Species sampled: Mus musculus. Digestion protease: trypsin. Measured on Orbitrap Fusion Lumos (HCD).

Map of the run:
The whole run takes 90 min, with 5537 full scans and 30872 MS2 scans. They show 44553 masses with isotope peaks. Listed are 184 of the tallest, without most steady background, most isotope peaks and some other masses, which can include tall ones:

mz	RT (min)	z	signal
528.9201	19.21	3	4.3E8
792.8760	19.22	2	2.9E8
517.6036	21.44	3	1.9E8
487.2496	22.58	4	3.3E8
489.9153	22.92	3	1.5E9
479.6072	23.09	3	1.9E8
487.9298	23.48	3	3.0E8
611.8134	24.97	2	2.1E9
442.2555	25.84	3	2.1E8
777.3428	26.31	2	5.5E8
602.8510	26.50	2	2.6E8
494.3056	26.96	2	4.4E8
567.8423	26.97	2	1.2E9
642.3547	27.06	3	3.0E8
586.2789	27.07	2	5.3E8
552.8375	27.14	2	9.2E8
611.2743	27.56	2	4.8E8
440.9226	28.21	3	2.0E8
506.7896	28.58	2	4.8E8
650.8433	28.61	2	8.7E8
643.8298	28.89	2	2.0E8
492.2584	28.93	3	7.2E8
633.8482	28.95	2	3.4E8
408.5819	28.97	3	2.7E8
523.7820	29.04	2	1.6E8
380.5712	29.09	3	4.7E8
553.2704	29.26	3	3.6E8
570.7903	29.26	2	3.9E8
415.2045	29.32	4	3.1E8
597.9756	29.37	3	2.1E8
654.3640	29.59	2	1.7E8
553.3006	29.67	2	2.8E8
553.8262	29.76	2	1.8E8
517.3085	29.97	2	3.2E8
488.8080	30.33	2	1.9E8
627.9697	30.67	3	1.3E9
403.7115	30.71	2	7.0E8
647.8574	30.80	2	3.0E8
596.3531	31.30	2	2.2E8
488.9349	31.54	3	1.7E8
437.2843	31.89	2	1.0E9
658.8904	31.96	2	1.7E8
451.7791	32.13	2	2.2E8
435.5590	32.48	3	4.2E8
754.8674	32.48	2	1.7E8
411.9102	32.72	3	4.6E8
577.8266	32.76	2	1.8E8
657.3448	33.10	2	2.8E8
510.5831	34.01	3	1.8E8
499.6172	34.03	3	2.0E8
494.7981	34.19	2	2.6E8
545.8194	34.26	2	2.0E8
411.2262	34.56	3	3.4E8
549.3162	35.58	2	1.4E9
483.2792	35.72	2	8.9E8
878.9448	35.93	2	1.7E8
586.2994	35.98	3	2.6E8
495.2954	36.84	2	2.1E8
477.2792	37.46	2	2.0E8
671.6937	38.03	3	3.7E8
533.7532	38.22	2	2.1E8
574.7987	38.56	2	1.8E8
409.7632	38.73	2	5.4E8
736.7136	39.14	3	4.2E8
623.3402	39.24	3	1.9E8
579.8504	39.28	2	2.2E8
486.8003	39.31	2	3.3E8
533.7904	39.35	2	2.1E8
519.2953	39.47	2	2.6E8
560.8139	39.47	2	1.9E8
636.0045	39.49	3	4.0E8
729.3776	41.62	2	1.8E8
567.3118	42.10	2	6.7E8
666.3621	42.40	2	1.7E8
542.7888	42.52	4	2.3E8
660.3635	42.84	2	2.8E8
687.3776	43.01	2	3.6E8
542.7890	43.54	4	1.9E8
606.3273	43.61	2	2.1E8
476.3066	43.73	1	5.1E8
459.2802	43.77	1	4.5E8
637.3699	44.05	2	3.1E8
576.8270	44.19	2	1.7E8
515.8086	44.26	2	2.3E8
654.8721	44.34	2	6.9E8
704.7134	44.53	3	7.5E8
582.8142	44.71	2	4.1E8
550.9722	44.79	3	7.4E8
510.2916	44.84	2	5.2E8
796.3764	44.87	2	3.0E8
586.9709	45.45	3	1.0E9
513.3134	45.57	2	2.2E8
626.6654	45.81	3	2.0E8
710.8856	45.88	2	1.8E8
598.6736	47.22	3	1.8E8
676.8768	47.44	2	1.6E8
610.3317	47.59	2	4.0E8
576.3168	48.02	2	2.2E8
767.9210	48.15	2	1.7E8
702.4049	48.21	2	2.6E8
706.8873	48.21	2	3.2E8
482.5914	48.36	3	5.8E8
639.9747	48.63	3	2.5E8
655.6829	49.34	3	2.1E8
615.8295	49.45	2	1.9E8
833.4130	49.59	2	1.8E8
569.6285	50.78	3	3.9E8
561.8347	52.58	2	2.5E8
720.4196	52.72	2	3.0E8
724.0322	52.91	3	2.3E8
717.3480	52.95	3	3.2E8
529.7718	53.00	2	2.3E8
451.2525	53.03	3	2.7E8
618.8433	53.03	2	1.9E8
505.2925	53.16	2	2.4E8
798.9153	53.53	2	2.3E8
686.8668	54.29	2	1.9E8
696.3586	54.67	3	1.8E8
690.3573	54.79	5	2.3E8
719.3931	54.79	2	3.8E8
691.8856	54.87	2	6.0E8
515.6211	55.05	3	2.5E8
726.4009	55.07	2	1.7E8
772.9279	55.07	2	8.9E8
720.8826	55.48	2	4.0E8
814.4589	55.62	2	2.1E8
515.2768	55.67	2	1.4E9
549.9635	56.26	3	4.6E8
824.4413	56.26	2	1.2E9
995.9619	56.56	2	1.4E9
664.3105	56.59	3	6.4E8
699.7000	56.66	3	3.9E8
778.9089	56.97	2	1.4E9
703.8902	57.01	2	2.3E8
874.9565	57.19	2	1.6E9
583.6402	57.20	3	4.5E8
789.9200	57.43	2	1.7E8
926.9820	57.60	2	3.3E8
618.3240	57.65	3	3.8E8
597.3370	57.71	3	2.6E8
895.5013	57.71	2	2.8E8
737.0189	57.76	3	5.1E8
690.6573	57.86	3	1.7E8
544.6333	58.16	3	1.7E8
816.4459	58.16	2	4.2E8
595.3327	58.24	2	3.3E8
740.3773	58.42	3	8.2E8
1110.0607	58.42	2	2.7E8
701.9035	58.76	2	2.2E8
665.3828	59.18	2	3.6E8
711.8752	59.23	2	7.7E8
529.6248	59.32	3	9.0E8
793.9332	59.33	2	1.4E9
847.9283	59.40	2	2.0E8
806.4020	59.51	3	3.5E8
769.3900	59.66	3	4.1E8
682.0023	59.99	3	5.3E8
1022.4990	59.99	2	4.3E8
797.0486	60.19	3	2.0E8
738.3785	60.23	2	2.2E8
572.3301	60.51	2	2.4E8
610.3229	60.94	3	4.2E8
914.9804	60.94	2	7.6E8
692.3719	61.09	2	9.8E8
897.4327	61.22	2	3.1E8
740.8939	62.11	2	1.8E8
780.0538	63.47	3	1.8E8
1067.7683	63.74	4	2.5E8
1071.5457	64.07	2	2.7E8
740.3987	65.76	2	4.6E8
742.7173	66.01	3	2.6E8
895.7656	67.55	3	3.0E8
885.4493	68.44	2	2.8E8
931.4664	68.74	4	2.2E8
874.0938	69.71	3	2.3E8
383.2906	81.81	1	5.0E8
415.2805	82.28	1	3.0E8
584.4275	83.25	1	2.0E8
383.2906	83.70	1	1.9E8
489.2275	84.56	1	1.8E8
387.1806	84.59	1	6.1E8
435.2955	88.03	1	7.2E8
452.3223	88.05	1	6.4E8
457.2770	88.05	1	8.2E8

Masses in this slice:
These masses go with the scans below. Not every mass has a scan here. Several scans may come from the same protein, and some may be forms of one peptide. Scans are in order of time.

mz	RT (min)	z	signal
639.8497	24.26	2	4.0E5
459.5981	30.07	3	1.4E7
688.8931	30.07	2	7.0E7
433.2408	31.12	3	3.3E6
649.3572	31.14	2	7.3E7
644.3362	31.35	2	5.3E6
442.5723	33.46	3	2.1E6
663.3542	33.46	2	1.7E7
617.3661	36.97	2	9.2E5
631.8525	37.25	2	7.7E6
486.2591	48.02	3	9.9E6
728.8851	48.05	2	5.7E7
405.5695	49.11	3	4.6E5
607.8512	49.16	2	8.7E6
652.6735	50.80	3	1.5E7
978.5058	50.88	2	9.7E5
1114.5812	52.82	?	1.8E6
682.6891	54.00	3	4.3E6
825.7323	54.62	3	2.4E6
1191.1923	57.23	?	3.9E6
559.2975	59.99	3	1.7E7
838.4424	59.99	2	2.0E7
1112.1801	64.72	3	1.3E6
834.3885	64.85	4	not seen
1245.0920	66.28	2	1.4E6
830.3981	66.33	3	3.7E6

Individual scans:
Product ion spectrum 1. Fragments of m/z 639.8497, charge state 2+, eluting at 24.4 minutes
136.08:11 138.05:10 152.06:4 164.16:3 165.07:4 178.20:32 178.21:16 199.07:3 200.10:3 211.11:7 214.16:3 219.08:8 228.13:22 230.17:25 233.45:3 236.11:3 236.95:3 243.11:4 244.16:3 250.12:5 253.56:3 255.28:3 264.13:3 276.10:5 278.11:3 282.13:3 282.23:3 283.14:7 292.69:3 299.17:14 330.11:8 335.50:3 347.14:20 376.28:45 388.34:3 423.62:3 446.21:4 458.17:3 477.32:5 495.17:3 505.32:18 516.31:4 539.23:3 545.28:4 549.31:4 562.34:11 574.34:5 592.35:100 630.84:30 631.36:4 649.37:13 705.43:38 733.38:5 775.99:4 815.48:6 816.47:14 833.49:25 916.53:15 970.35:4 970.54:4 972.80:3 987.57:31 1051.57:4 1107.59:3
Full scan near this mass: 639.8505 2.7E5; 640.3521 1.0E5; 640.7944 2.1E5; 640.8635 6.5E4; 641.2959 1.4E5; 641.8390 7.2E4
Candidate: VQAM[Oxidation]QISEK[TMT6plex] [99%]
Source protein: Protein CDV3 (Cdv3, Q4VAA2)
Peak annotations: y1 (376.28), y2 (505.32), y3 (592.35), y4 (705.43), y5 (833.49), y7 (1051.57), b2 (228.13), b3 (299.17), b4 (446.21), y3-H2O (574.34), y5-H2O (815.48), y5-NH3 (816.47), y6-CH4SO (916.53), y7-CH4SO (987.57), b2-NH3 (211.11), int QA (200.10), int AM[Oxidation] (219.08), int M[Oxidation]Q (276.10), int QAM[Oxidation] (347.14), intact tag (230.17)

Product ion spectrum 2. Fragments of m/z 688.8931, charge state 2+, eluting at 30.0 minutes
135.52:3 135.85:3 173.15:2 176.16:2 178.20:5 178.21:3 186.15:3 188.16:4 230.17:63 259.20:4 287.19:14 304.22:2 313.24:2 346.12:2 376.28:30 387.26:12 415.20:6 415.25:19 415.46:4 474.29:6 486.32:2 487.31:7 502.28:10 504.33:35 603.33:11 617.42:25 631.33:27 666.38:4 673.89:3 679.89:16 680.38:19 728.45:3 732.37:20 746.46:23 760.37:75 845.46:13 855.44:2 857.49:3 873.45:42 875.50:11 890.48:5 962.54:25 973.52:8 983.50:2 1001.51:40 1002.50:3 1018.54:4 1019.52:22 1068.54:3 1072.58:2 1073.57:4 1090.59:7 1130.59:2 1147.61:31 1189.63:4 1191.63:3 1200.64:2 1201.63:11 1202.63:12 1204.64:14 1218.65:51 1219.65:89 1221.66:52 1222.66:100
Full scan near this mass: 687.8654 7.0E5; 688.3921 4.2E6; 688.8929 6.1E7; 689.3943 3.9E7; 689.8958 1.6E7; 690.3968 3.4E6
Candidate: [TMT6plex]-GQSEEIQK[TMT6plex] [99%]
Source protein: Large ribosomal subunit protein eL24 (Rpl24, Q8BP67)
Peak annotations: y1 (376.28), y2 (504.33), y3 (617.42), y4 (746.46), y5 (875.50), y6 (962.54), y7 (1090.59), b1 (287.19), b2 (415.25), b3 (502.28), b4 (631.33), b5 (760.37), b6 (873.45), b7 (1001.51), y2-H2O (486.32), y2-NH3 (487.31), y4-H2O (728.45), y5-H2O (857.49), y7-H2O (1072.58), y7-NH3 (1073.57), b6-H2O (855.44), b7-H2O (983.50), a1 (259.20), a2 (387.26), a3 (474.29), a4 (603.33), a5 (732.37), a6 (845.46), a7 (973.52), parent-H2O^2 (679.89), parent-NH3^2 (680.38), int SEE (346.12), intact tag (230.17)

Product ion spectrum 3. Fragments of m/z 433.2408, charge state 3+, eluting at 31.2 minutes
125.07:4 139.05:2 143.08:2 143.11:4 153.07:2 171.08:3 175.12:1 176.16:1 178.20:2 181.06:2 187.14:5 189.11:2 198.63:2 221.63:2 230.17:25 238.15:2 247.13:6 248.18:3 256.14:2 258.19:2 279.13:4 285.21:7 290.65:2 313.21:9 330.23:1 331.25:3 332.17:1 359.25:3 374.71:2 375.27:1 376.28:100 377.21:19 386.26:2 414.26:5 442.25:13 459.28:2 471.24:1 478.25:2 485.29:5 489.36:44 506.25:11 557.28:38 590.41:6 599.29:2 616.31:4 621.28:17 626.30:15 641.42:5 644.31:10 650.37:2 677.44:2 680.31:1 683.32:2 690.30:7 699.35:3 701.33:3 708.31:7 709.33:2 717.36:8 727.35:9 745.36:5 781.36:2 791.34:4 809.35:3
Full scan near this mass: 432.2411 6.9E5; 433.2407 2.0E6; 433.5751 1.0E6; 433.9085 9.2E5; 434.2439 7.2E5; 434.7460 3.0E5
Candidate: [TMT6plex]-M[Oxidation]EDSTLK[TMT6plex] [99%]
Source protein: Sulfotransferase 1 family member D1 (Sult1d1, Q3UZZ6)
Peak annotations: y1 (376.28), y2 (489.36), y3 (590.41), y4 (677.44), b1 (377.21), b2 (506.25), b3 (621.28), b4 (708.31), b5 (809.35), y1-NH3 (359.25), b2-CH4SO (442.25), b3-CH4SO (557.28), b4-CH4SO (644.31), b4-H2O (690.30), b5-CH4SO (745.36), b5-H2O (791.34), a2 (478.25), a4 (680.31), a5 (781.36), intact tag (230.17)

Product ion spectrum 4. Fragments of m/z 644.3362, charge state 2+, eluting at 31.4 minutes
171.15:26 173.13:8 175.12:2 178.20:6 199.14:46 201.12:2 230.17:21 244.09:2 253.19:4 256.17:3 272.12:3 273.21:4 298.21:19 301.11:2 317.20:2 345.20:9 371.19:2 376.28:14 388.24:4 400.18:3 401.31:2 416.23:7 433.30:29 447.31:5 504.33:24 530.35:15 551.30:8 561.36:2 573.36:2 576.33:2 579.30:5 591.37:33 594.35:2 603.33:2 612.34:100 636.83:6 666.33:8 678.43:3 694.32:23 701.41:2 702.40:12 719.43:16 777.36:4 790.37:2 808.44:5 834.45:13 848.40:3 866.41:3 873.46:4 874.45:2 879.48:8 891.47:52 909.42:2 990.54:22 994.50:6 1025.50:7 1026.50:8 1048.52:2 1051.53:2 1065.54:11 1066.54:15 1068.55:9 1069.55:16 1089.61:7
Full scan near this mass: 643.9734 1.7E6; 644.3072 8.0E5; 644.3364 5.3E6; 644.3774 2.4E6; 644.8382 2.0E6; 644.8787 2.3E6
Candidate: [TMT6plex]-DAYDM[Oxidation]AK[TMT6plex] [90%]
Source protein: [Pyruvate dehydrogenase (acetyl-transferring)] kinase isozyme 2, mitochondrial (Pdk2, Q9JK42)
Peak annotations: y1 (376.28), y2 (447.31), y3 (594.35), b1 (345.20), b2 (416.23), b3 (579.30), b4 (694.32), y3-CH4SO (530.35), y5-CH4SO (808.44), y6-CH4SO (879.48), b5-CH4SO (777.36), b6-CH4SO (848.40), a1 (317.20), a2 (388.24), a3 (551.30), a4 (666.33), parent-CH4SO^2 (612.34), intact tag (230.17)

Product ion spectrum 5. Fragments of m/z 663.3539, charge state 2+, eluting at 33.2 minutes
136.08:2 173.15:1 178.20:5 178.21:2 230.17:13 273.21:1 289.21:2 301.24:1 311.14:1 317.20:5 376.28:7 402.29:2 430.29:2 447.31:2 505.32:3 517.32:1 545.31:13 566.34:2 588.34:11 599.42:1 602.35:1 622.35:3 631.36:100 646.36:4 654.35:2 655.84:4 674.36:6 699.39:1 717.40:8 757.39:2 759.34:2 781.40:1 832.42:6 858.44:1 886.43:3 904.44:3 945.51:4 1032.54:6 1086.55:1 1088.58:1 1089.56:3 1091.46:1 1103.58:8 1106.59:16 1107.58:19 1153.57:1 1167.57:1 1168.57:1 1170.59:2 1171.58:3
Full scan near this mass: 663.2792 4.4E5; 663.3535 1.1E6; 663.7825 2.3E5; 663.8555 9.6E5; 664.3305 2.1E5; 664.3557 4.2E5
Candidate: [TMT6plex]-SLDEM[Oxidation]EK[TMT6plex] [99%]
Source protein: Splicing factor, proline- and glutamine-rich (Sfpq, Q8VIJ6)
Peak annotations: y1 (376.28), y2 (505.32), y4 (781.40), b1 (317.20), b2 (430.29), b3 (545.31), b4 (674.36), y4-CH4SO (717.40), y5-CH4SO (832.42), y6-CH4SO (945.51), b5-CH4SO (757.39), b6-CH4SO (886.43), a1 (289.21), a2 (402.29), a3 (517.32), a4 (646.36), parent-CH4SO^2 (631.36), parent-H2O^2 (654.35), intact tag (230.17)

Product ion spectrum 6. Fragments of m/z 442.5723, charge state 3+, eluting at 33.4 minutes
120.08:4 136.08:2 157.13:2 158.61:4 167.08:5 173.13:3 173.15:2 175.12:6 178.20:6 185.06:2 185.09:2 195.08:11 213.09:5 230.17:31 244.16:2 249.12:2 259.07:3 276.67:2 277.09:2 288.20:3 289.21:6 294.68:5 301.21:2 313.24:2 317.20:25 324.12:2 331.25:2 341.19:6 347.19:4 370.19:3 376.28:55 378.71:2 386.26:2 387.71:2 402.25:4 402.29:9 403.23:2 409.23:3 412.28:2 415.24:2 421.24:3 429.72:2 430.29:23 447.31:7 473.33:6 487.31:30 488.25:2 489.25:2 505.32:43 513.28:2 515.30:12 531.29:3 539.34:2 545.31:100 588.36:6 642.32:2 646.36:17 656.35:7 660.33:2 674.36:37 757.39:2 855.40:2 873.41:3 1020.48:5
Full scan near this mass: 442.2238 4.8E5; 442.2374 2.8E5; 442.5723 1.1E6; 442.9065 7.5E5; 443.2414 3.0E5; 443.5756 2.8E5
Same neutral mass as scan 5, at another charge and at about the same time. The peaks in common include scan 5's b1, b2, b3, b4, y1 and y2.
Candidate: [TMT6plex]-SLDEM[Oxidation]EK[TMT6plex] [99%]
Source protein: Splicing factor, proline- and glutamine-rich (Sfpq, Q8VIJ6)
Peak annotations: y1 (376.28), y2 (505.32), b1 (317.20), b2 (430.29), b3 (545.31), b4 (674.36), y2-H2O (487.31), y2-H2O^2 (244.16), y3-CH4SO (588.36), b2-H2O (412.28), b4-H2O (656.35), b5-CH4SO (757.39), a1 (289.21), a2 (402.29), a4 (646.36), parent-CH4SO^3 (421.24), int EM[Oxidation]-H2O (259.07), int EM[Oxidation] (277.09), intact tag (230.17)

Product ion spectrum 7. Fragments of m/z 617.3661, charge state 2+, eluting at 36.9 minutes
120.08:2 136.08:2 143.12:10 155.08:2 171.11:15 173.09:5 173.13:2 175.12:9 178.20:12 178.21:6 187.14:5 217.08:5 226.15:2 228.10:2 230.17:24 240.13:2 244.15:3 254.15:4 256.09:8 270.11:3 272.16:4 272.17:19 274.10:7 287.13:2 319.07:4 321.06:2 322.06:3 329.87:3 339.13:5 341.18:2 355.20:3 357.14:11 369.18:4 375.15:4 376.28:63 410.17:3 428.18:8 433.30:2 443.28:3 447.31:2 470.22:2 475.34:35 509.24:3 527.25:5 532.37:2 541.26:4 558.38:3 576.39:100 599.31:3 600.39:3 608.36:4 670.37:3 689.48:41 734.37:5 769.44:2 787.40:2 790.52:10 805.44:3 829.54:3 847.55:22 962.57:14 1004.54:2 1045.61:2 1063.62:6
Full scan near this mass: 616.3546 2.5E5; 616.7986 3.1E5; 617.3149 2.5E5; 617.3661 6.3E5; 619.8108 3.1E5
Candidate: VATDGTITVK[TMT6plex] [99%]
Source protein: Cadherin-1 (Cdh1, P09803)
Peak annotations: y1 (376.28), y2 (475.34), y3 (576.39), y4 (689.48), y5 (790.52), y6 (847.55), y7 (962.57), y8 (1063.62), b2 (171.11), b3 (272.16), y3-H2O (558.38), y6-H2O (829.54), y8-H2O (1045.61), b3-H2O (254.15), b4-H2O (369.18), b6-H2O (527.25), a2 (143.12), parent-H2O^2 (608.36), int AT-H2O (155.08), int AT (173.09), int TD (217.08), int TDG-H2O (256.09), int TDG (274.10), int TDGT (375.15), intact tag (230.17)

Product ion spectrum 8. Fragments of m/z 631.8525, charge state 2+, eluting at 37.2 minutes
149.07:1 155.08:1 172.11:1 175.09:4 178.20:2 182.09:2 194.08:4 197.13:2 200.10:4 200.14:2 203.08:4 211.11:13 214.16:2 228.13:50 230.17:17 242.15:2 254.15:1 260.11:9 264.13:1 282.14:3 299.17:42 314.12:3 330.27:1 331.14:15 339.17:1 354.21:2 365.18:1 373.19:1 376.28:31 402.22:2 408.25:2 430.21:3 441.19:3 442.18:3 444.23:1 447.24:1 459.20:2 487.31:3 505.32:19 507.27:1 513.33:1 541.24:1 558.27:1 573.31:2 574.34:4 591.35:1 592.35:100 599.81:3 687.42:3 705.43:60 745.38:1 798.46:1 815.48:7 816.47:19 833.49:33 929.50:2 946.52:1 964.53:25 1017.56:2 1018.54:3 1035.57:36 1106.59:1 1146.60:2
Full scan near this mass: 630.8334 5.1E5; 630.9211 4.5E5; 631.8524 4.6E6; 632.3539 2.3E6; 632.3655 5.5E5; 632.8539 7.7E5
Compared with scan 1, this peptide measures about 15.99 Da lighter. Recurring here: that scan's b2, b3, y1, y2, y3, y4 and y5. Shifted by that mass: scan 1's b4 to 430.21, y7 to 1035.57.
Candidate: VQAMQISEK[TMT6plex] [99%]
Source protein: Protein CDV3 (Cdv3, Q4VAA2)
Peak annotations: y1 (376.28), y2 (505.32), y3 (592.35), y4 (705.43), y5 (833.49), y6 (964.53), y7 (1035.57), b2 (228.13), b3 (299.17), b4 (430.21), b5 (558.27), y2-H2O (487.31), y3-H2O (574.34), y4-H2O (687.42), y5-H2O (815.48), y5-NH3 (816.47), y5-H2O^2 (408.25), y6-H2O (946.52), y7-H2O (1017.56), y7-NH3 (1018.54), y8-NH3 (1146.60), y8-H2O^2 (573.31), b2-NH3 (211.11), b3-NH3 (282.14), b5-NH3 (541.24), a2 (200.14), a4 (402.22), int QA-CO (172.11), int AM-CO (175.09), int QA (200.10), int AM (203.08), int QI-CO (214.16), int QI (242.15), int MQ (260.11), int QAM (331.14), int MQI (373.19), int AMQI (444.23), int QAMQ (459.20), intact tag (230.17)

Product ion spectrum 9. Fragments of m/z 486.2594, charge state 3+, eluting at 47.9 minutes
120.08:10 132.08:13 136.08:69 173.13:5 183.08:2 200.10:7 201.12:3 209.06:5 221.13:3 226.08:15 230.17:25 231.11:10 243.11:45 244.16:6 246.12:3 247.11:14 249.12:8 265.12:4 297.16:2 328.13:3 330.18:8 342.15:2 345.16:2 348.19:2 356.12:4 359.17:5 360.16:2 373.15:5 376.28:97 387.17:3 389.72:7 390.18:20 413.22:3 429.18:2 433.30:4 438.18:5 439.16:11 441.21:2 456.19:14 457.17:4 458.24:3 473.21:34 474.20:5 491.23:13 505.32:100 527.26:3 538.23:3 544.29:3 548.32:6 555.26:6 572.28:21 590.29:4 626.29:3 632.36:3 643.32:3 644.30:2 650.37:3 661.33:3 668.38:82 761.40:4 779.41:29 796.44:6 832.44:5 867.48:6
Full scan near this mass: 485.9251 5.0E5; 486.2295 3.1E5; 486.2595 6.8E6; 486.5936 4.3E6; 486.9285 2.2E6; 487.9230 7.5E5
Candidate: NQFTVAQYEK[TMT6plex] [99%]
Source protein: Sulfotransferase 1 family member D1 (Sult1d1, Q3UZZ6)
Peak annotations: y1 (376.28), y2 (505.32), y3 (668.38), y4 (796.44), y5 (867.48), b2 (243.11), b3 (390.18), b4 (491.23), b5 (590.29), b6 (661.33), y2-H2O^2 (244.16), y3-H2O (650.37), y4-NH3 (779.41), y4-H2O^2 (389.72), b2-NH3 (226.08), b3-NH3 (373.15), b4-H2O (473.21), b4-NH3 (474.20), b5-H2O (572.28), b6-H2O (643.32), b6-NH3 (644.30), int TV-CO (173.13), int AQ (200.10), int TV (201.12), int FT-CO (221.13), int FT-H2O (231.11), int FT (249.12), int FTV-H2O (330.18), int FTV (348.19), immonium F (120.08), immonium Y (136.08), intact tag (230.17)

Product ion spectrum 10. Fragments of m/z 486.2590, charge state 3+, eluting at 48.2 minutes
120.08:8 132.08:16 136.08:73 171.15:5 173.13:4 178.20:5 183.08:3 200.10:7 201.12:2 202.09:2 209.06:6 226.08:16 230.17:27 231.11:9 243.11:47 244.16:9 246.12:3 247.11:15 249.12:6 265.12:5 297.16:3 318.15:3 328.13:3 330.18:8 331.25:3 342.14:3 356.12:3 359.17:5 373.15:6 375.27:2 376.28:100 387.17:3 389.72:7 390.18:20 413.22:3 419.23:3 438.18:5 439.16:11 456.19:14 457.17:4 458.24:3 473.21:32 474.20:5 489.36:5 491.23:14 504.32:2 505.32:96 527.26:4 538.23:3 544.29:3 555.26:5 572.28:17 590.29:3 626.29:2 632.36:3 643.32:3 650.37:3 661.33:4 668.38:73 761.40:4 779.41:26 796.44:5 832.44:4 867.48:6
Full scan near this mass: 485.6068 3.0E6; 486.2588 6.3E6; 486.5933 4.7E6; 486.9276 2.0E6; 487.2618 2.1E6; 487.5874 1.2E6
The same precursor as scan 9 and at about the same time. The peaks in common include scan 9's b4, b5, b6, y1, y2, y3, y4 and y5.
Candidate: NQFTVAQYEK[TMT6plex] [99%]
Source protein: Sulfotransferase 1 family member D1 (Sult1d1, Q3UZZ6)
Peak annotations: y1 (376.28), y2 (505.32), y3 (668.38), y4 (796.44), y5 (867.48), b2 (243.11), b3 (390.18), b4 (491.23), b5 (590.29), b6 (661.33), y2-H2O^2 (244.16), y3-H2O (650.37), y4-NH3 (779.41), y4-H2O^2 (389.72), b2-NH3 (226.08), b3-NH3 (373.15), b4-H2O (473.21), b4-NH3 (474.20), b5-H2O (572.28), b6-H2O (643.32), int TV-CO (173.13), int AQ (200.10), int TV (201.12), int FT-H2O (231.11), int FT (249.12), int FTVA (419.23), immonium F (120.08), immonium Y (136.08), intact tag (230.17)

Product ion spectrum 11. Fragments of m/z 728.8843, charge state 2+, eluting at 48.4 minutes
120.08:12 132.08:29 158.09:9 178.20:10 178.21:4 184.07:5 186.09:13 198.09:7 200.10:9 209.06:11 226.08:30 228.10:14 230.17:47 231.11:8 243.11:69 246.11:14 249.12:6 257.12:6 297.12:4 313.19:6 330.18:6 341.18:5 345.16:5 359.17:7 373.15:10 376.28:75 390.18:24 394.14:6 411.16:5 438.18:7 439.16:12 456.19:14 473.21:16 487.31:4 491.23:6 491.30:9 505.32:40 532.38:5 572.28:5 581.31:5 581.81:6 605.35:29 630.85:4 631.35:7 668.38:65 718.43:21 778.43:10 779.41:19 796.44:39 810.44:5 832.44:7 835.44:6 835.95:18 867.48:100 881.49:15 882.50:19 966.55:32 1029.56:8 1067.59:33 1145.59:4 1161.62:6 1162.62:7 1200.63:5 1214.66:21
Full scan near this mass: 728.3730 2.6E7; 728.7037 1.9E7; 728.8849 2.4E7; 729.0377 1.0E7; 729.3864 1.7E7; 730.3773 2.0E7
The same neutral mass as scan 10, in a different charge state and at about the same time. The peaks in common include that scan's b2, b3, b4, y1, y2, y3, y4 and y5.
Candidate: NQFTVAQYEK[TMT6plex] [99%]
Source protein: Sulfotransferase 1 family member D1 (Sult1d1, Q3UZZ6)
Peak annotations: y1 (376.28), y2 (505.32), y3 (668.38), y4 (796.44), y5 (867.48), y6 (966.55), y7 (1067.59), y8 (1214.66), b2 (243.11), b3 (390.18), b4 (491.23), y2-H2O (487.31), y4-H2O (778.43), y4-NH3 (779.41), b2-NH3 (226.08), b3-NH3 (373.15), b4-H2O (473.21), b5-H2O (572.28), int AQ (200.10), int FT-H2O (231.11), int FT (249.12), immonium F (120.08), intact tag (230.17)

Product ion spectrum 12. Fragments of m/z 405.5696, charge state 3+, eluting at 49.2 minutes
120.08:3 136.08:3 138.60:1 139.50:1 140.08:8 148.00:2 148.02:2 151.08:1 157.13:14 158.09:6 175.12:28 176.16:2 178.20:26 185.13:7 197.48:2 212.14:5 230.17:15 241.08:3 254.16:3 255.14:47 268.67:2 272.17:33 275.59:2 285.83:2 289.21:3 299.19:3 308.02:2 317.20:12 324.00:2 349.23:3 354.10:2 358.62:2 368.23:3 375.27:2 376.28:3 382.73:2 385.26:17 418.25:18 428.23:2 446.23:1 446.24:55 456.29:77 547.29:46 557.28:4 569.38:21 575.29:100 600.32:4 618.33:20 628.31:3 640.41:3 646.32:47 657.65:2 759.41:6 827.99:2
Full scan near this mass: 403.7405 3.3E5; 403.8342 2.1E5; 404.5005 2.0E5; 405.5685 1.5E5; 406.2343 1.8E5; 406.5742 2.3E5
Candidate: [TMT6plex]-SEEALALPR [99%]
Source protein: Bifunctional epoxide hydrolase 2 (Ephx2, P34914)
Peak annotations: y1 (175.12), y2 (272.17), y3 (385.26), y4 (456.29), y5 (569.38), y6 (640.41), b1 (317.20), b2 (446.24), b3 (575.29), b4 (646.32), b5 (759.41), y1-NH3 (158.09), y2-H2O (254.16), y2-NH3 (255.14), y3-NH3 (368.23), b2-H2O (428.23), b3-H2O (557.28), b4-H2O (628.31), a1 (289.21), a2 (418.25), a3 (547.29), a4 (618.33), int AL-CO (157.13), int AL (185.13), intact tag (230.17)

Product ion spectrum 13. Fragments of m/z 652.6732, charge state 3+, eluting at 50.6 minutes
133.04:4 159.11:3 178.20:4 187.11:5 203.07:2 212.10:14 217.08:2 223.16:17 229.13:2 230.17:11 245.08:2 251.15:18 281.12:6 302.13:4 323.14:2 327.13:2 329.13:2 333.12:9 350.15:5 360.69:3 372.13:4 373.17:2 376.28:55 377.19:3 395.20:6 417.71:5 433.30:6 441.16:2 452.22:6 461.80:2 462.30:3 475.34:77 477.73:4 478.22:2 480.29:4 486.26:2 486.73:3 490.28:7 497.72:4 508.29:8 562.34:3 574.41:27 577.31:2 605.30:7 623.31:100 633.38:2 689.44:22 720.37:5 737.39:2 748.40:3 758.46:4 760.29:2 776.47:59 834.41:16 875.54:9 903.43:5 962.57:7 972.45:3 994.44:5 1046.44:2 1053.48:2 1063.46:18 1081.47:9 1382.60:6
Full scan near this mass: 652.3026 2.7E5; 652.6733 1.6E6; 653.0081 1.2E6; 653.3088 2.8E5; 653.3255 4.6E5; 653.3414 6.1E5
Candidate: HIGSIDPNC[Carbamidomethyl]SVSDVVK[TMT6plex] [99%]
Source protein: [Pyruvate dehydrogenase (acetyl-transferring)] kinase isozyme 2, mitochondrial (Pdk2, Q9JK42)
Peak annotations: y1 (376.28), y2 (475.34), y3 (574.41), y4 (689.44), y5 (776.47), y6 (875.54), y7 (962.57), b2 (251.15), b4 (395.20), b5 (508.29), b6 (623.31), b7 (720.37), b7^2 (360.69), b8 (834.41), b8^2 (417.71), b9 (994.44), b9^2 (497.72), b10 (1081.47), b13 (1382.60), y5-H2O (758.46), b4-H2O (377.19), b5-H2O (490.28), b6-H2O (605.30), b10-H2O (1063.46), a2 (223.16), a5 (480.29), a10 (1053.48), int SV-CO (159.11), int SV (187.11), int SD (203.07), int PN (212.10), int VSD (302.13), int DPN (327.13), int PNC[Carbamidomethyl] (372.13), int GSID (373.17), immonium C(cam) (133.04), intact tag (230.17)

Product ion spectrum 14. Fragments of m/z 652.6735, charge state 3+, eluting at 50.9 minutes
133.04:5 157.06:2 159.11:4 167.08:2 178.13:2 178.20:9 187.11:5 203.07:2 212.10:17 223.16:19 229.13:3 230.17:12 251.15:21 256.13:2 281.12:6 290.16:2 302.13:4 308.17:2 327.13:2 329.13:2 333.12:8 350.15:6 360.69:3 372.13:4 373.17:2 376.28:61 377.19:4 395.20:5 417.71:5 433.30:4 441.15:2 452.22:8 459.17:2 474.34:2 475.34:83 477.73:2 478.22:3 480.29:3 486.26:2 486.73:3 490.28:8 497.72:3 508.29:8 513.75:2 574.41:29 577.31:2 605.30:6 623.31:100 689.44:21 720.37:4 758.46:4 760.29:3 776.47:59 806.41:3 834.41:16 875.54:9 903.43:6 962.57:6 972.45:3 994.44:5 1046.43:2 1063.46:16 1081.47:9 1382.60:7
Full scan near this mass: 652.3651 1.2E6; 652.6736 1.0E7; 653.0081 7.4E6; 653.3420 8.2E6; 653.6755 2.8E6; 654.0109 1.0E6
The same precursor as scan 13 and at about the same time. The peaks in common include scan 13's b13, y1, y2, y3, y4, y5, y6 and y7.
Candidate: HIGSIDPNC[Carbamidomethyl]SVSDVVK[TMT6plex] [99%]
Source protein: [Pyruvate dehydrogenase (acetyl-transferring)] kinase isozyme 2, mitochondrial (Pdk2, Q9JK42)
Peak annotations: y1 (376.28), y2 (475.34), y3 (574.41), y4 (689.44), y5 (776.47), y6 (875.54), y7 (962.57), b2 (251.15), b3 (308.17), b4 (395.20), b5 (508.29), b6 (623.31), b7 (720.37), b7^2 (360.69), b8 (834.41), b8^2 (417.71), b9 (994.44), b9^2 (497.72), b10 (1081.47), b13 (1382.60), y5-H2O (758.46), b3-H2O (290.16), b4-H2O (377.19), b5-H2O (490.28), b6-H2O (605.30), b10-H2O (1063.46), a2 (223.16), a5 (480.29), a8 (806.41), int SV-CO (159.11), int SV (187.11), int SD (203.07), int PN (212.10), int VSD (302.13), int DPN (327.13), int PNC[Carbamidomethyl] (372.13), int GSID (373.17), int PNC[Carbamidomethyl]S (459.17), immonium C(cam) (133.04), intact tag (230.17)

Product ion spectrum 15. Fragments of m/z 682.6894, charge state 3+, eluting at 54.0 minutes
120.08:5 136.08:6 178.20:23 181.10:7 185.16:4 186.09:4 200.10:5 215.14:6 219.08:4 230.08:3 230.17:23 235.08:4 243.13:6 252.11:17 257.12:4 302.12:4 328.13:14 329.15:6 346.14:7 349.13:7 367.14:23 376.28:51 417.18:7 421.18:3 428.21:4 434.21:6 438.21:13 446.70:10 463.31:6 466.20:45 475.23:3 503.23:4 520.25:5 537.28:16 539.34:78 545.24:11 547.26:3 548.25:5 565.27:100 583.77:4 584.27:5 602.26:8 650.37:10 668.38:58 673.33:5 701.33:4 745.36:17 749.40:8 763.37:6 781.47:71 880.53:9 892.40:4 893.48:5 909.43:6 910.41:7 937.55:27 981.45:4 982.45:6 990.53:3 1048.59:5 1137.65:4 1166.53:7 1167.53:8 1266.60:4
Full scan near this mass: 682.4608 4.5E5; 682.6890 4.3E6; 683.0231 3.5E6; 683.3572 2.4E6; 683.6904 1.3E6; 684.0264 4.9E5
Candidate: HNDVVPTM[Oxidation]AQGVLEYK[TMT6plex] [98%]
Source protein: [Pyruvate dehydrogenase (acetyl-transferring)] kinase isozyme 2, mitochondrial (Pdk2, Q9JK42) (or a close relative)
Peak annotations: y1 (376.28), y2 (539.34), y3 (668.38), y4 (781.47), y5 (880.53), y6 (937.55), b2 (252.11), b3 (367.14), b4 (466.20), b5 (565.27), b7 (763.37), b8 (910.41), b9 (981.45), b11 (1166.53), b11^2 (583.77), y3-H2O (650.37), y7-NH3 (1048.59), b2-NH3 (235.08), b3-H2O (349.13), b5-H2O (547.26), b5-NH3 (548.25), b7-H2O (745.36), b8-H2O (892.40), b8-H2O^2 (446.70), a4 (438.21), a5 (537.28), int QG (186.09), int AQ (200.10), int LE-CO (215.14), int M[Oxidation]A (219.08), int ND (230.08), int LE (243.13), int AQG (257.12), int PTM[Oxidation]-H2O (328.13), int NDV (329.15), int PTM[Oxidation] (346.14), int PTM[Oxidation]A (417.18), int NDVV (428.21), int PTM[Oxidation]AQ (545.24), int PTM[Oxidation]AQG (602.26), immonium Y (136.08), intact tag (230.17), b11^2 M+1 (584.27), b11 M+1 (1167.53)

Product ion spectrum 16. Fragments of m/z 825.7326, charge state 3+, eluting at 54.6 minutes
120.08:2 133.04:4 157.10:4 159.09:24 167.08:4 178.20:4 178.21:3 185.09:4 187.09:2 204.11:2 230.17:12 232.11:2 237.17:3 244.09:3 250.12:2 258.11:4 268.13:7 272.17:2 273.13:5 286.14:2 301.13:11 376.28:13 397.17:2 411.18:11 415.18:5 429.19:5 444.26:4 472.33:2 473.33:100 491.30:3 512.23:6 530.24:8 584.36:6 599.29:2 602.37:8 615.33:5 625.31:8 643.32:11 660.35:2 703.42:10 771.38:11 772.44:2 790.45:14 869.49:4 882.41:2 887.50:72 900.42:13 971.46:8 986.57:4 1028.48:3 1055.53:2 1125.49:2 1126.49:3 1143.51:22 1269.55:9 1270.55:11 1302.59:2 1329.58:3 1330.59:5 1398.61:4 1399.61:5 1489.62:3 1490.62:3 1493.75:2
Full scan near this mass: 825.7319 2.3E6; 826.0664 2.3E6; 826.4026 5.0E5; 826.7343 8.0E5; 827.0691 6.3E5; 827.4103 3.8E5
Candidate: HYQTIQEAGDWC[Carbamidomethyl]VPSTEPK[TMT6plex] [99%]
Source protein: [Pyruvate dehydrogenase (acetyl-transferring)] kinase isozyme 2, mitochondrial (Pdk2, Q9JK42)
Peak annotations: y1 (376.28), y2 (473.33), y2^2 (237.17), y3 (602.37), y4 (703.42), y5 (790.45), y6 (887.50), y6^2 (444.26), y7 (986.57), b2 (301.13), b3 (429.19), b4 (530.24), b5 (643.32), b6 (771.38), b7 (900.42), b8 (971.46), b9 (1028.48), b10 (1143.51), b11 (1329.58), b12 (1489.62), y3-H2O (584.36), y5-H2O (772.44), y6-H2O (869.49), b3-H2O (411.18), b4-H2O (512.23), b5-H2O (625.31), b7-H2O (882.41), b10-H2O (1125.49), a2 (273.13), a5 (615.33), int PS-CO (157.10), int PS-H2O (167.08), int PS (185.09), int AGD (244.09), int QE (258.11), int PST-H2O (268.13), int PST (286.14), int PSTE (415.18), immonium C(cam) (133.04), immonium W (159.09), intact tag (230.17), b10-H2O M+1 (1126.49), b12 M+1 (1490.62)

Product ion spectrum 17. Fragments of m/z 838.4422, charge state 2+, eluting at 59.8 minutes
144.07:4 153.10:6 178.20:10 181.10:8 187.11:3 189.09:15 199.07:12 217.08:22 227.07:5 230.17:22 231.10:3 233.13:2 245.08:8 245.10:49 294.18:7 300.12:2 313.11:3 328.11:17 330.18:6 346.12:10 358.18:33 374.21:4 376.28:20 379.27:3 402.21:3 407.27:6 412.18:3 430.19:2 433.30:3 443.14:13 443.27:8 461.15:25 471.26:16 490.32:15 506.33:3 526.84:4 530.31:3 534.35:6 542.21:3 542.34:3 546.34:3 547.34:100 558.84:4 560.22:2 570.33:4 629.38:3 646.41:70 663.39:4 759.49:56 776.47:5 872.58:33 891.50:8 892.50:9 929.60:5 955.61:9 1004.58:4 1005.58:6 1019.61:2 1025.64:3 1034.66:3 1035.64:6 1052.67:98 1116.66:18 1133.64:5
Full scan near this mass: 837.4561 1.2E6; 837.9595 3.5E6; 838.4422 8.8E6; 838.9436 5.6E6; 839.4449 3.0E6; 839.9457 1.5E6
Candidate: DTEDVPM[Oxidation]ILVGNK[TMT6plex] [99%]
Source protein: Ras-related protein Rap-1A (Rap1a, P62835)
Peak annotations: y1 (376.28), y2 (490.32), y3 (547.34), y4 (646.41), y5 (759.49), y6 (872.58), y7 (1019.61), y8 (1116.66), y8^2 (558.84), b2 (217.08), b3 (346.12), b4 (461.15), b5 (560.22), y3-NH3 (530.31), y4-NH3 (629.38), y7-CH4SO (955.61), y8-CH4SO (1052.67), y8-CH4SO^2 (526.84), b2-H2O (199.07), b3-H2O (328.11), b4-H2O (443.14), b5-H2O (542.21), a2 (189.09), int ED-H2O (227.07), int TE (231.10), int ED (245.08), int PM[Oxidation] (245.10), int PM[Oxidation]I (358.18), int M[Oxidation]IL (374.21), int PM[Oxidation]IL (471.26), int PM[Oxidation]ILV (570.33), intact tag (230.17)

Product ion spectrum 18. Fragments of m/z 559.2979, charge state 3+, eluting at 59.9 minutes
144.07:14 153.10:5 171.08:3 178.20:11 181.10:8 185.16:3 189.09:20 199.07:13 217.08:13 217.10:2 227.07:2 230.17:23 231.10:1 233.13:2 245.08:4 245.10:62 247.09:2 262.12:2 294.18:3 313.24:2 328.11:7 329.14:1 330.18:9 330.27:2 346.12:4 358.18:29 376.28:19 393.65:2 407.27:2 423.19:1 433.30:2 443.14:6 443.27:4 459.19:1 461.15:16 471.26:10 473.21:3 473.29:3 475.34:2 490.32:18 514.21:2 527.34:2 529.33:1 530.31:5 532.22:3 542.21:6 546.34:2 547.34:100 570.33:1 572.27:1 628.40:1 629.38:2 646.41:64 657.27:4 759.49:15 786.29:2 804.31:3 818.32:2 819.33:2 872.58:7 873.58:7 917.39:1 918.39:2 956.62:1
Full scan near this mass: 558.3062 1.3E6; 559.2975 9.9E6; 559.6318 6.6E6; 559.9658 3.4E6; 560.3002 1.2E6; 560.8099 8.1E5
The same neutral mass as scan 17, at another charge and at about the same time. Shared peaks include scan 17's b3, b4, y1, y2, y3, y4, y5 and y6.
Candidate: DTEDVPM[Oxidation]ILVGNK[TMT6plex] [99%]
Source protein: Ras-related protein Rap-1A (Rap1a, P62835)
Peak annotations: y1 (376.28), y2 (490.32), y3 (547.34), y4 (646.41), y5 (759.49), y6 (872.58), b2 (217.08), b3 (346.12), b4 (461.15), b6 (657.27), b7 (804.31), b8 (917.39), y2-NH3 (473.29), y3-H2O (529.33), y3-NH3 (530.31), y4-H2O (628.40), y4-NH3 (629.38), b2-H2O (199.07), b3-H2O (328.11), b4-H2O (443.14), b5-H2O (542.21), b7-H2O (786.29), a2 (189.09), int PM[Oxidation]-CO (217.10), int ED-H2O (227.07), int TE (231.10), int ED (245.08), int PM[Oxidation] (245.10), int PM[Oxidation]I (358.18), int DVPM[Oxidation] (459.19), int PM[Oxidation]IL (471.26), int PM[Oxidation]ILV (570.33), intact tag (230.17), y6 M+1 (873.58)

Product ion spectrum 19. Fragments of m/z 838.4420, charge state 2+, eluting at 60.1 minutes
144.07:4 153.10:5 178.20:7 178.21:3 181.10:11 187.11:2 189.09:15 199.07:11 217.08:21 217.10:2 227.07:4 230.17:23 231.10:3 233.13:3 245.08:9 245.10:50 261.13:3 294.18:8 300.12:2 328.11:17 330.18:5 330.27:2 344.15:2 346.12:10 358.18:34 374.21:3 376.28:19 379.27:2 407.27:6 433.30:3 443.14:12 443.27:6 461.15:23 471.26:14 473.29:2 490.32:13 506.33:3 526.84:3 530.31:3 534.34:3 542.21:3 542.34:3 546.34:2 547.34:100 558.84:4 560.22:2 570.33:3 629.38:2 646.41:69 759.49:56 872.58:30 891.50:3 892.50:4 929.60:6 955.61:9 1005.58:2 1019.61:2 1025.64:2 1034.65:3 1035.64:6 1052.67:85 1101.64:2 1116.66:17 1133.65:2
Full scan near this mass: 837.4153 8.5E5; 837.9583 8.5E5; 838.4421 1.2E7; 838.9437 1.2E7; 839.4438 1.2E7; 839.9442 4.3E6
Same precursor as scan 17 and at about the same time. The peaks in common include scan 17's y2, y3, y4, y5, y6, y7, y8 and y8^2.
Candidate: DTEDVPM[Oxidation]ILVGNK[TMT6plex] [99%]
Source protein: Ras-related protein Rap-1A (Rap1a, P62835)
Peak annotations: y1 (376.28), y2 (490.32), y3 (547.34), y4 (646.41), y5 (759.49), y6 (872.58), y7 (1019.61), y8 (1116.66), y8^2 (558.84), b2 (217.08), b3 (346.12), b4 (461.15), b5 (560.22), y2-NH3 (473.29), y3-NH3 (530.31), y4-NH3 (629.38), y7-CH4SO (955.61), y8-CH4SO (1052.67), y8-CH4SO^2 (526.84), b2-H2O (199.07), b3-H2O (328.11), b4-H2O (443.14), b5-H2O (542.21), a2 (189.09), int PM[Oxidation]-CO (217.10), int ED-H2O (227.07), int TE (231.10), int M[Oxidation]I-CO (233.13), int ED (245.08), int PM[Oxidation] (245.10), int M[Oxidation]I (261.13), int EDV (344.15), int PM[Oxidation]I (358.18), int M[Oxidation]IL (374.21), int PM[Oxidation]IL (471.26), int PM[Oxidation]ILV (570.33), intact tag (230.17)

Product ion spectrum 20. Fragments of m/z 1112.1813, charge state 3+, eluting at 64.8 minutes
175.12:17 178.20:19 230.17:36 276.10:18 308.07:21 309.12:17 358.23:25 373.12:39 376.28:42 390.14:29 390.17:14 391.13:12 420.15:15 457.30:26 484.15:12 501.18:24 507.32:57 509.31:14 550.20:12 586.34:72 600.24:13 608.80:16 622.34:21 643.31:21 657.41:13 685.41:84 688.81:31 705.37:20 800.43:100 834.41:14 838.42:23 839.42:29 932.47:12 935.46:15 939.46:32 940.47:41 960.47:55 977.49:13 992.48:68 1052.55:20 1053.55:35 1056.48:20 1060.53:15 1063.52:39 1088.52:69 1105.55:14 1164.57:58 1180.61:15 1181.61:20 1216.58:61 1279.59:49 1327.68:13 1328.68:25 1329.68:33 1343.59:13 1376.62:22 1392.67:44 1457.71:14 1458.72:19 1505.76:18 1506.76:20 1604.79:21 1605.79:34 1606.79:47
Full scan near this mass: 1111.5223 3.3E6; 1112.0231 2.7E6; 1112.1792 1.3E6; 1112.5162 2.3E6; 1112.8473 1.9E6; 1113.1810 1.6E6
Candidate: [TMT6plex]-QVEVDC[Carbamidomethyl]QQC[Carbamidomethyl]M[Oxidation]LEILDTAGTEQFTAM[Oxidation]R [90%]
Source protein: Ras-related protein Rap-1A (Rap1a, P62835)
Peak annotations: y1 (175.12), y9 (1056.48), y12 (1343.59), b1 (358.23), b2 (457.30), b3 (586.34), b4 (685.41), b5 (800.43), b6 (960.47), b7 (1088.52), b8 (1216.58), b9 (1376.62), y6-CH4SO (705.37), y7-CH4SO (834.41), y8-CH4SO (935.46), y9-CH4SO (992.48), y10-CH4SO (1063.52), y11-CH4SO (1164.57), y12-CH4SO (1279.59), y13-CH4SO (1392.67), y14-CH4SO (1505.76), a4 (657.41), a6 (932.47), a7 (1060.53), int M[Oxidation]LE (390.17), int C[Carbamidomethyl]M[Oxidation]LE (550.20), intact tag (230.17), y14-CH4SO M+1 (1506.76)

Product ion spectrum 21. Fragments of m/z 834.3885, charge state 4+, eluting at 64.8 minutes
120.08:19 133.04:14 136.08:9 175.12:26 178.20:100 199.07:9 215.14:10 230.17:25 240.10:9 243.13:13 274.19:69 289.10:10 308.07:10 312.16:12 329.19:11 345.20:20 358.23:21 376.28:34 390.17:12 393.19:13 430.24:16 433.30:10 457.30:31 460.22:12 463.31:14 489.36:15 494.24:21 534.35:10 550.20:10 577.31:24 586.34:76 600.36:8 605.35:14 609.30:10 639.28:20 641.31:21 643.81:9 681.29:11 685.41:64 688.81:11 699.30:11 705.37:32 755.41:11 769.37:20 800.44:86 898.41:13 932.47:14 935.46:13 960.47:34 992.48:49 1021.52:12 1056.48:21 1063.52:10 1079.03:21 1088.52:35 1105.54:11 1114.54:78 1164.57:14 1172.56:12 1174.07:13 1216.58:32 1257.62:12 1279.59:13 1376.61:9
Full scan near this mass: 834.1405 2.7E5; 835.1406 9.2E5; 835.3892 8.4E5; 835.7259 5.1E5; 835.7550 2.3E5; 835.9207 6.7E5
Same neutral mass as scan 20, at another charge and at about the same time. Recurring here: scan 20's b4, b5, b6, b7, b8, b9, y1 and y9.
Candidate: [TMT6plex]-QVEVDC[Carbamidomethyl]QQC[Carbamidomethyl]M[Oxidation]LEILDTAGTEQFTAM[Oxidation]R [99%]
Source protein: Ras-related protein Rap-1A (Rap1a, P62835)
Peak annotations: y1 (175.12), y3 (393.19), y4 (494.24), y5 (641.31), y6 (769.37), y7 (898.41), y9 (1056.48), b1 (358.23), b2 (457.30), b3 (586.34), b4 (685.41), b5 (800.44), b6 (960.47), b7 (1088.52), b8 (1216.58), b9 (1376.61), y3-CH4SO (329.19), y4-CH4SO (430.24), y5-CH4SO (577.31), y5-H2O^2 (312.16), y6-CH4SO (705.37), y8-CH4SO (935.46), y9-CH4SO (992.48), y10-CH4SO (1063.52), y11-CH4SO (1164.57), y12-CH4SO (1279.59), a6 (932.47), int M[Oxidation]LE (390.17), int C[Carbamidomethyl]M[Oxidation]LE (550.20), immonium F (120.08), immonium C(cam) (133.04), intact tag (230.17)

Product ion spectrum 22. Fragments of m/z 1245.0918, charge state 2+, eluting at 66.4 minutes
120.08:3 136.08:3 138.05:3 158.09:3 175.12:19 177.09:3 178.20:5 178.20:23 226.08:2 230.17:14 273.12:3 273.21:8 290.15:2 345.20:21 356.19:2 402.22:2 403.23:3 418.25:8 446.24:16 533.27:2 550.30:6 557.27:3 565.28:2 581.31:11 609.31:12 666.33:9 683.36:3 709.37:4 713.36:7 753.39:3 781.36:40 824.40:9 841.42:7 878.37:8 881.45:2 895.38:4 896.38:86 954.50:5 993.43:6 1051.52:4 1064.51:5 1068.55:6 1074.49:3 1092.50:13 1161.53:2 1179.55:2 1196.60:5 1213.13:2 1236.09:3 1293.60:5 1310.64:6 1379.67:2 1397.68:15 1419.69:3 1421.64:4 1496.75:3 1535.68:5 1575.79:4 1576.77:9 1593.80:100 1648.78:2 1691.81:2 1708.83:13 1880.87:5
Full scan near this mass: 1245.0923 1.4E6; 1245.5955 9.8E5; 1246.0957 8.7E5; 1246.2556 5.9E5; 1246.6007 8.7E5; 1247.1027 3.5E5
Candidate: [TMT6plex]-DTYGDDPVSNQNIQYFLDR [99%]
Source protein: [Pyruvate dehydrogenase (acetyl-transferring)] kinase isozyme 2, mitochondrial (Pdk2, Q9JK42)
Peak annotations: y1 (175.12), y2 (290.15), y3 (403.23), y4 (550.30), y5 (713.36), y6 (841.42), y7 (954.50), y8 (1068.55), y9 (1196.60), y10 (1310.64), y11 (1397.68), y12 (1496.75), y13 (1593.80), y14 (1708.83), y16 (1880.87), b1 (345.20), b2 (446.24), b3 (609.31), b4 (666.33), b5 (781.36), b6 (896.38), b7 (993.43), b8 (1092.50), b11 (1421.64), b12 (1535.68), b13 (1648.78), y1-NH3 (158.09), y2-NH3 (273.12), y4-NH3 (533.27), y6-NH3 (824.40), y8-NH3 (1051.52), y11-H2O (1379.67), y13-H2O (1575.79), y13-NH3 (1576.77), y14-NH3 (1691.81), b6-H2O (878.37), b8-H2O (1074.49), b9-H2O (1161.53), a2 (418.25), a3 (581.31), a8 (1064.51), parent-H2O^2 (1236.09), int QNI (356.19), immonium F (120.08), immonium Y (136.08), intact tag (230.17)

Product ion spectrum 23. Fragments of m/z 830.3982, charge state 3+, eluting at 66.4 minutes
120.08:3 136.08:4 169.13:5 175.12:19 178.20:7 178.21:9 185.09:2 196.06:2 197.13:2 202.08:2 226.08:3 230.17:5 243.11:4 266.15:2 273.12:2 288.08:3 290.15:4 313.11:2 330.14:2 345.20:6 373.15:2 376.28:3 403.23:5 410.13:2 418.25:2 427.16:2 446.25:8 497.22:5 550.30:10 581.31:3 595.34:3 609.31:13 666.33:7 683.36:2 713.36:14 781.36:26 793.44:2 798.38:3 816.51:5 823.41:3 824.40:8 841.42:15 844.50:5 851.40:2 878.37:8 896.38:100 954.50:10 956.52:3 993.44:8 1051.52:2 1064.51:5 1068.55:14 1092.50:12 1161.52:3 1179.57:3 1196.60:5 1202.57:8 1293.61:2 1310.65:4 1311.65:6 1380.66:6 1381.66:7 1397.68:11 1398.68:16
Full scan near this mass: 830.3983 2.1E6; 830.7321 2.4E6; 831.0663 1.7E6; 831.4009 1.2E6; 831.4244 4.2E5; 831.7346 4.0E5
The same neutral mass as scan 22, at another charge and at about the same time. The peaks in common include scan 22's y4, y5, y6, y7, y8, y9, y10 and y11.
Candidate: [TMT6plex]-DTYGDDPVSNQNIQYFLDR [99%]
Source protein: [Pyruvate dehydrogenase (acetyl-transferring)] kinase isozyme 2, mitochondrial (Pdk2, Q9JK42)
Peak annotations: y1 (175.12), y2 (290.15), y3 (403.23), y4 (550.30), y5 (713.36), y6 (841.42), y7 (954.50), y8 (1068.55), y9 (1196.60), y10 (1310.65), y11 (1397.68), b1 (345.20), b2 (446.25), b3 (609.31), b4 (666.33), b5 (781.36), b6 (896.38), b7 (993.44), b8 (1092.50), y2-NH3 (273.12), y6-H2O (823.41), y8-NH3 (1051.52), y9-NH3 (1179.57), y11-NH3 (1380.66), b6-H2O (878.37), b9-H2O (1161.52), a2 (418.25), a3 (581.31), a8 (1064.51), parent-H2O^3 (824.40), int PV-CO (169.13), int PV (197.13), int SN (202.08), int NQ (243.11), int GDD (288.08), int SNQ (330.14), immonium F (120.08), immonium Y (136.08), intact tag (230.17), y10 M+1 (1311.65), y11-NH3 M+1 (1381.66), y11 M+1 (1398.68)

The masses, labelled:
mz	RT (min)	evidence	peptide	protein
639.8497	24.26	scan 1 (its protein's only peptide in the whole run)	VQAM[Oxidation]QISEK[TMT6plex]	Cdv3 (rests on one peptide)
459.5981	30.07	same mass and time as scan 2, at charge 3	[TMT6plex]-GQSEEIQK[TMT6plex]	Rpl24
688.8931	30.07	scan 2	[TMT6plex]-GQSEEIQK[TMT6plex]	Rpl24
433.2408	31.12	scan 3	[TMT6plex]-M[Oxidation]EDSTLK[TMT6plex]	Sult1d1
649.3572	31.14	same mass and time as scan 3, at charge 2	[TMT6plex]-M[Oxidation]EDSTLK[TMT6plex]	Sult1d1
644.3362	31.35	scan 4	[TMT6plex]-DAYDM[Oxidation]AK[TMT6plex]	Pdk2
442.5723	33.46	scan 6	[TMT6plex]-SLDEM[Oxidation]EK[TMT6plex]	Sfpq
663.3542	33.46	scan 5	[TMT6plex]-SLDEM[Oxidation]EK[TMT6plex]	Sfpq
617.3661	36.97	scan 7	VATDGTITVK[TMT6plex]	Cdh1
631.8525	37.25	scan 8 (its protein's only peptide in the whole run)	VQAMQISEK[TMT6plex]	Cdv3 (rests on one peptide)
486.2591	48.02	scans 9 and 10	NQFTVAQYEK[TMT6plex]	Sult1d1
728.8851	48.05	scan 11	NQFTVAQYEK[TMT6plex]	Sult1d1
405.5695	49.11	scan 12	[TMT6plex]-SEEALALPR	Ephx2
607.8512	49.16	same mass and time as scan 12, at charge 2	[TMT6plex]-SEEALALPR	Ephx2
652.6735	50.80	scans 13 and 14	HIGSIDPNC[Carbamidomethyl]SVSDVVK[TMT6plex]	Pdk2
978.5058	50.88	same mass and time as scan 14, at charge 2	HIGSIDPNC[Carbamidomethyl]SVSDVVK[TMT6plex]	Pdk2
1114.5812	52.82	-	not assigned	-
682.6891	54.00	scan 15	HNDVVPTM[Oxidation]AQGVLEYK[TMT6plex]	Pdk2 (or a close relative)
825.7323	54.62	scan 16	HYQTIQEAGDWC[Carbamidomethyl]VPSTEPK[TMT6plex]	Pdk2
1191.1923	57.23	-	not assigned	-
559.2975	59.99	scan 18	DTEDVPM[Oxidation]ILVGNK[TMT6plex]	Rap1a
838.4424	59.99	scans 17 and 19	DTEDVPM[Oxidation]ILVGNK[TMT6plex]	Rap1a
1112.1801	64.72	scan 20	[TMT6plex]-QVEVDC[Carbamidomethyl]QQC[Carbamidomethyl]M[Oxidation]LEILDTAGTEQFTAM[Oxidation]R	Rap1a
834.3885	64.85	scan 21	[TMT6plex]-QVEVDC[Carbamidomethyl]QQC[Carbamidomethyl]M[Oxidation]LEILDTAGTEQFTAM[Oxidation]R	Rap1a
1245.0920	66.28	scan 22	[TMT6plex]-DTYGDDPVSNQNIQYFLDR	Pdk2
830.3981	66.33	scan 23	[TMT6plex]-DTYGDDPVSNQNIQYFLDR	Pdk2

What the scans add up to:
- Scans 3, 9, 10 and 11: 2 peptides of Sulfotransferase 1 family member D1 (Sult1d1, Q3UZZ6). These scans cover residues 266-275 and 284-290 of its 295 residues.
- Scans 4, 13, 14, 15, 16, 22 and 23: 5 peptides of [Pyruvate dehydrogenase (acetyl-transferring)] kinase isozyme 2, mitochondrial (Pdk2, Q9JK42). These scans cover residues 123-157, 187-209 and 381-399 of its 407 residues. 1 of the peptides could also come from a close relative.
- Scans 17, 18, 19, 20 and 21: 2 peptides of Ras-related protein Rap-1A (Rap1a, P62835). These scans cover residues 43-68 and 105-117 of its 184 residues.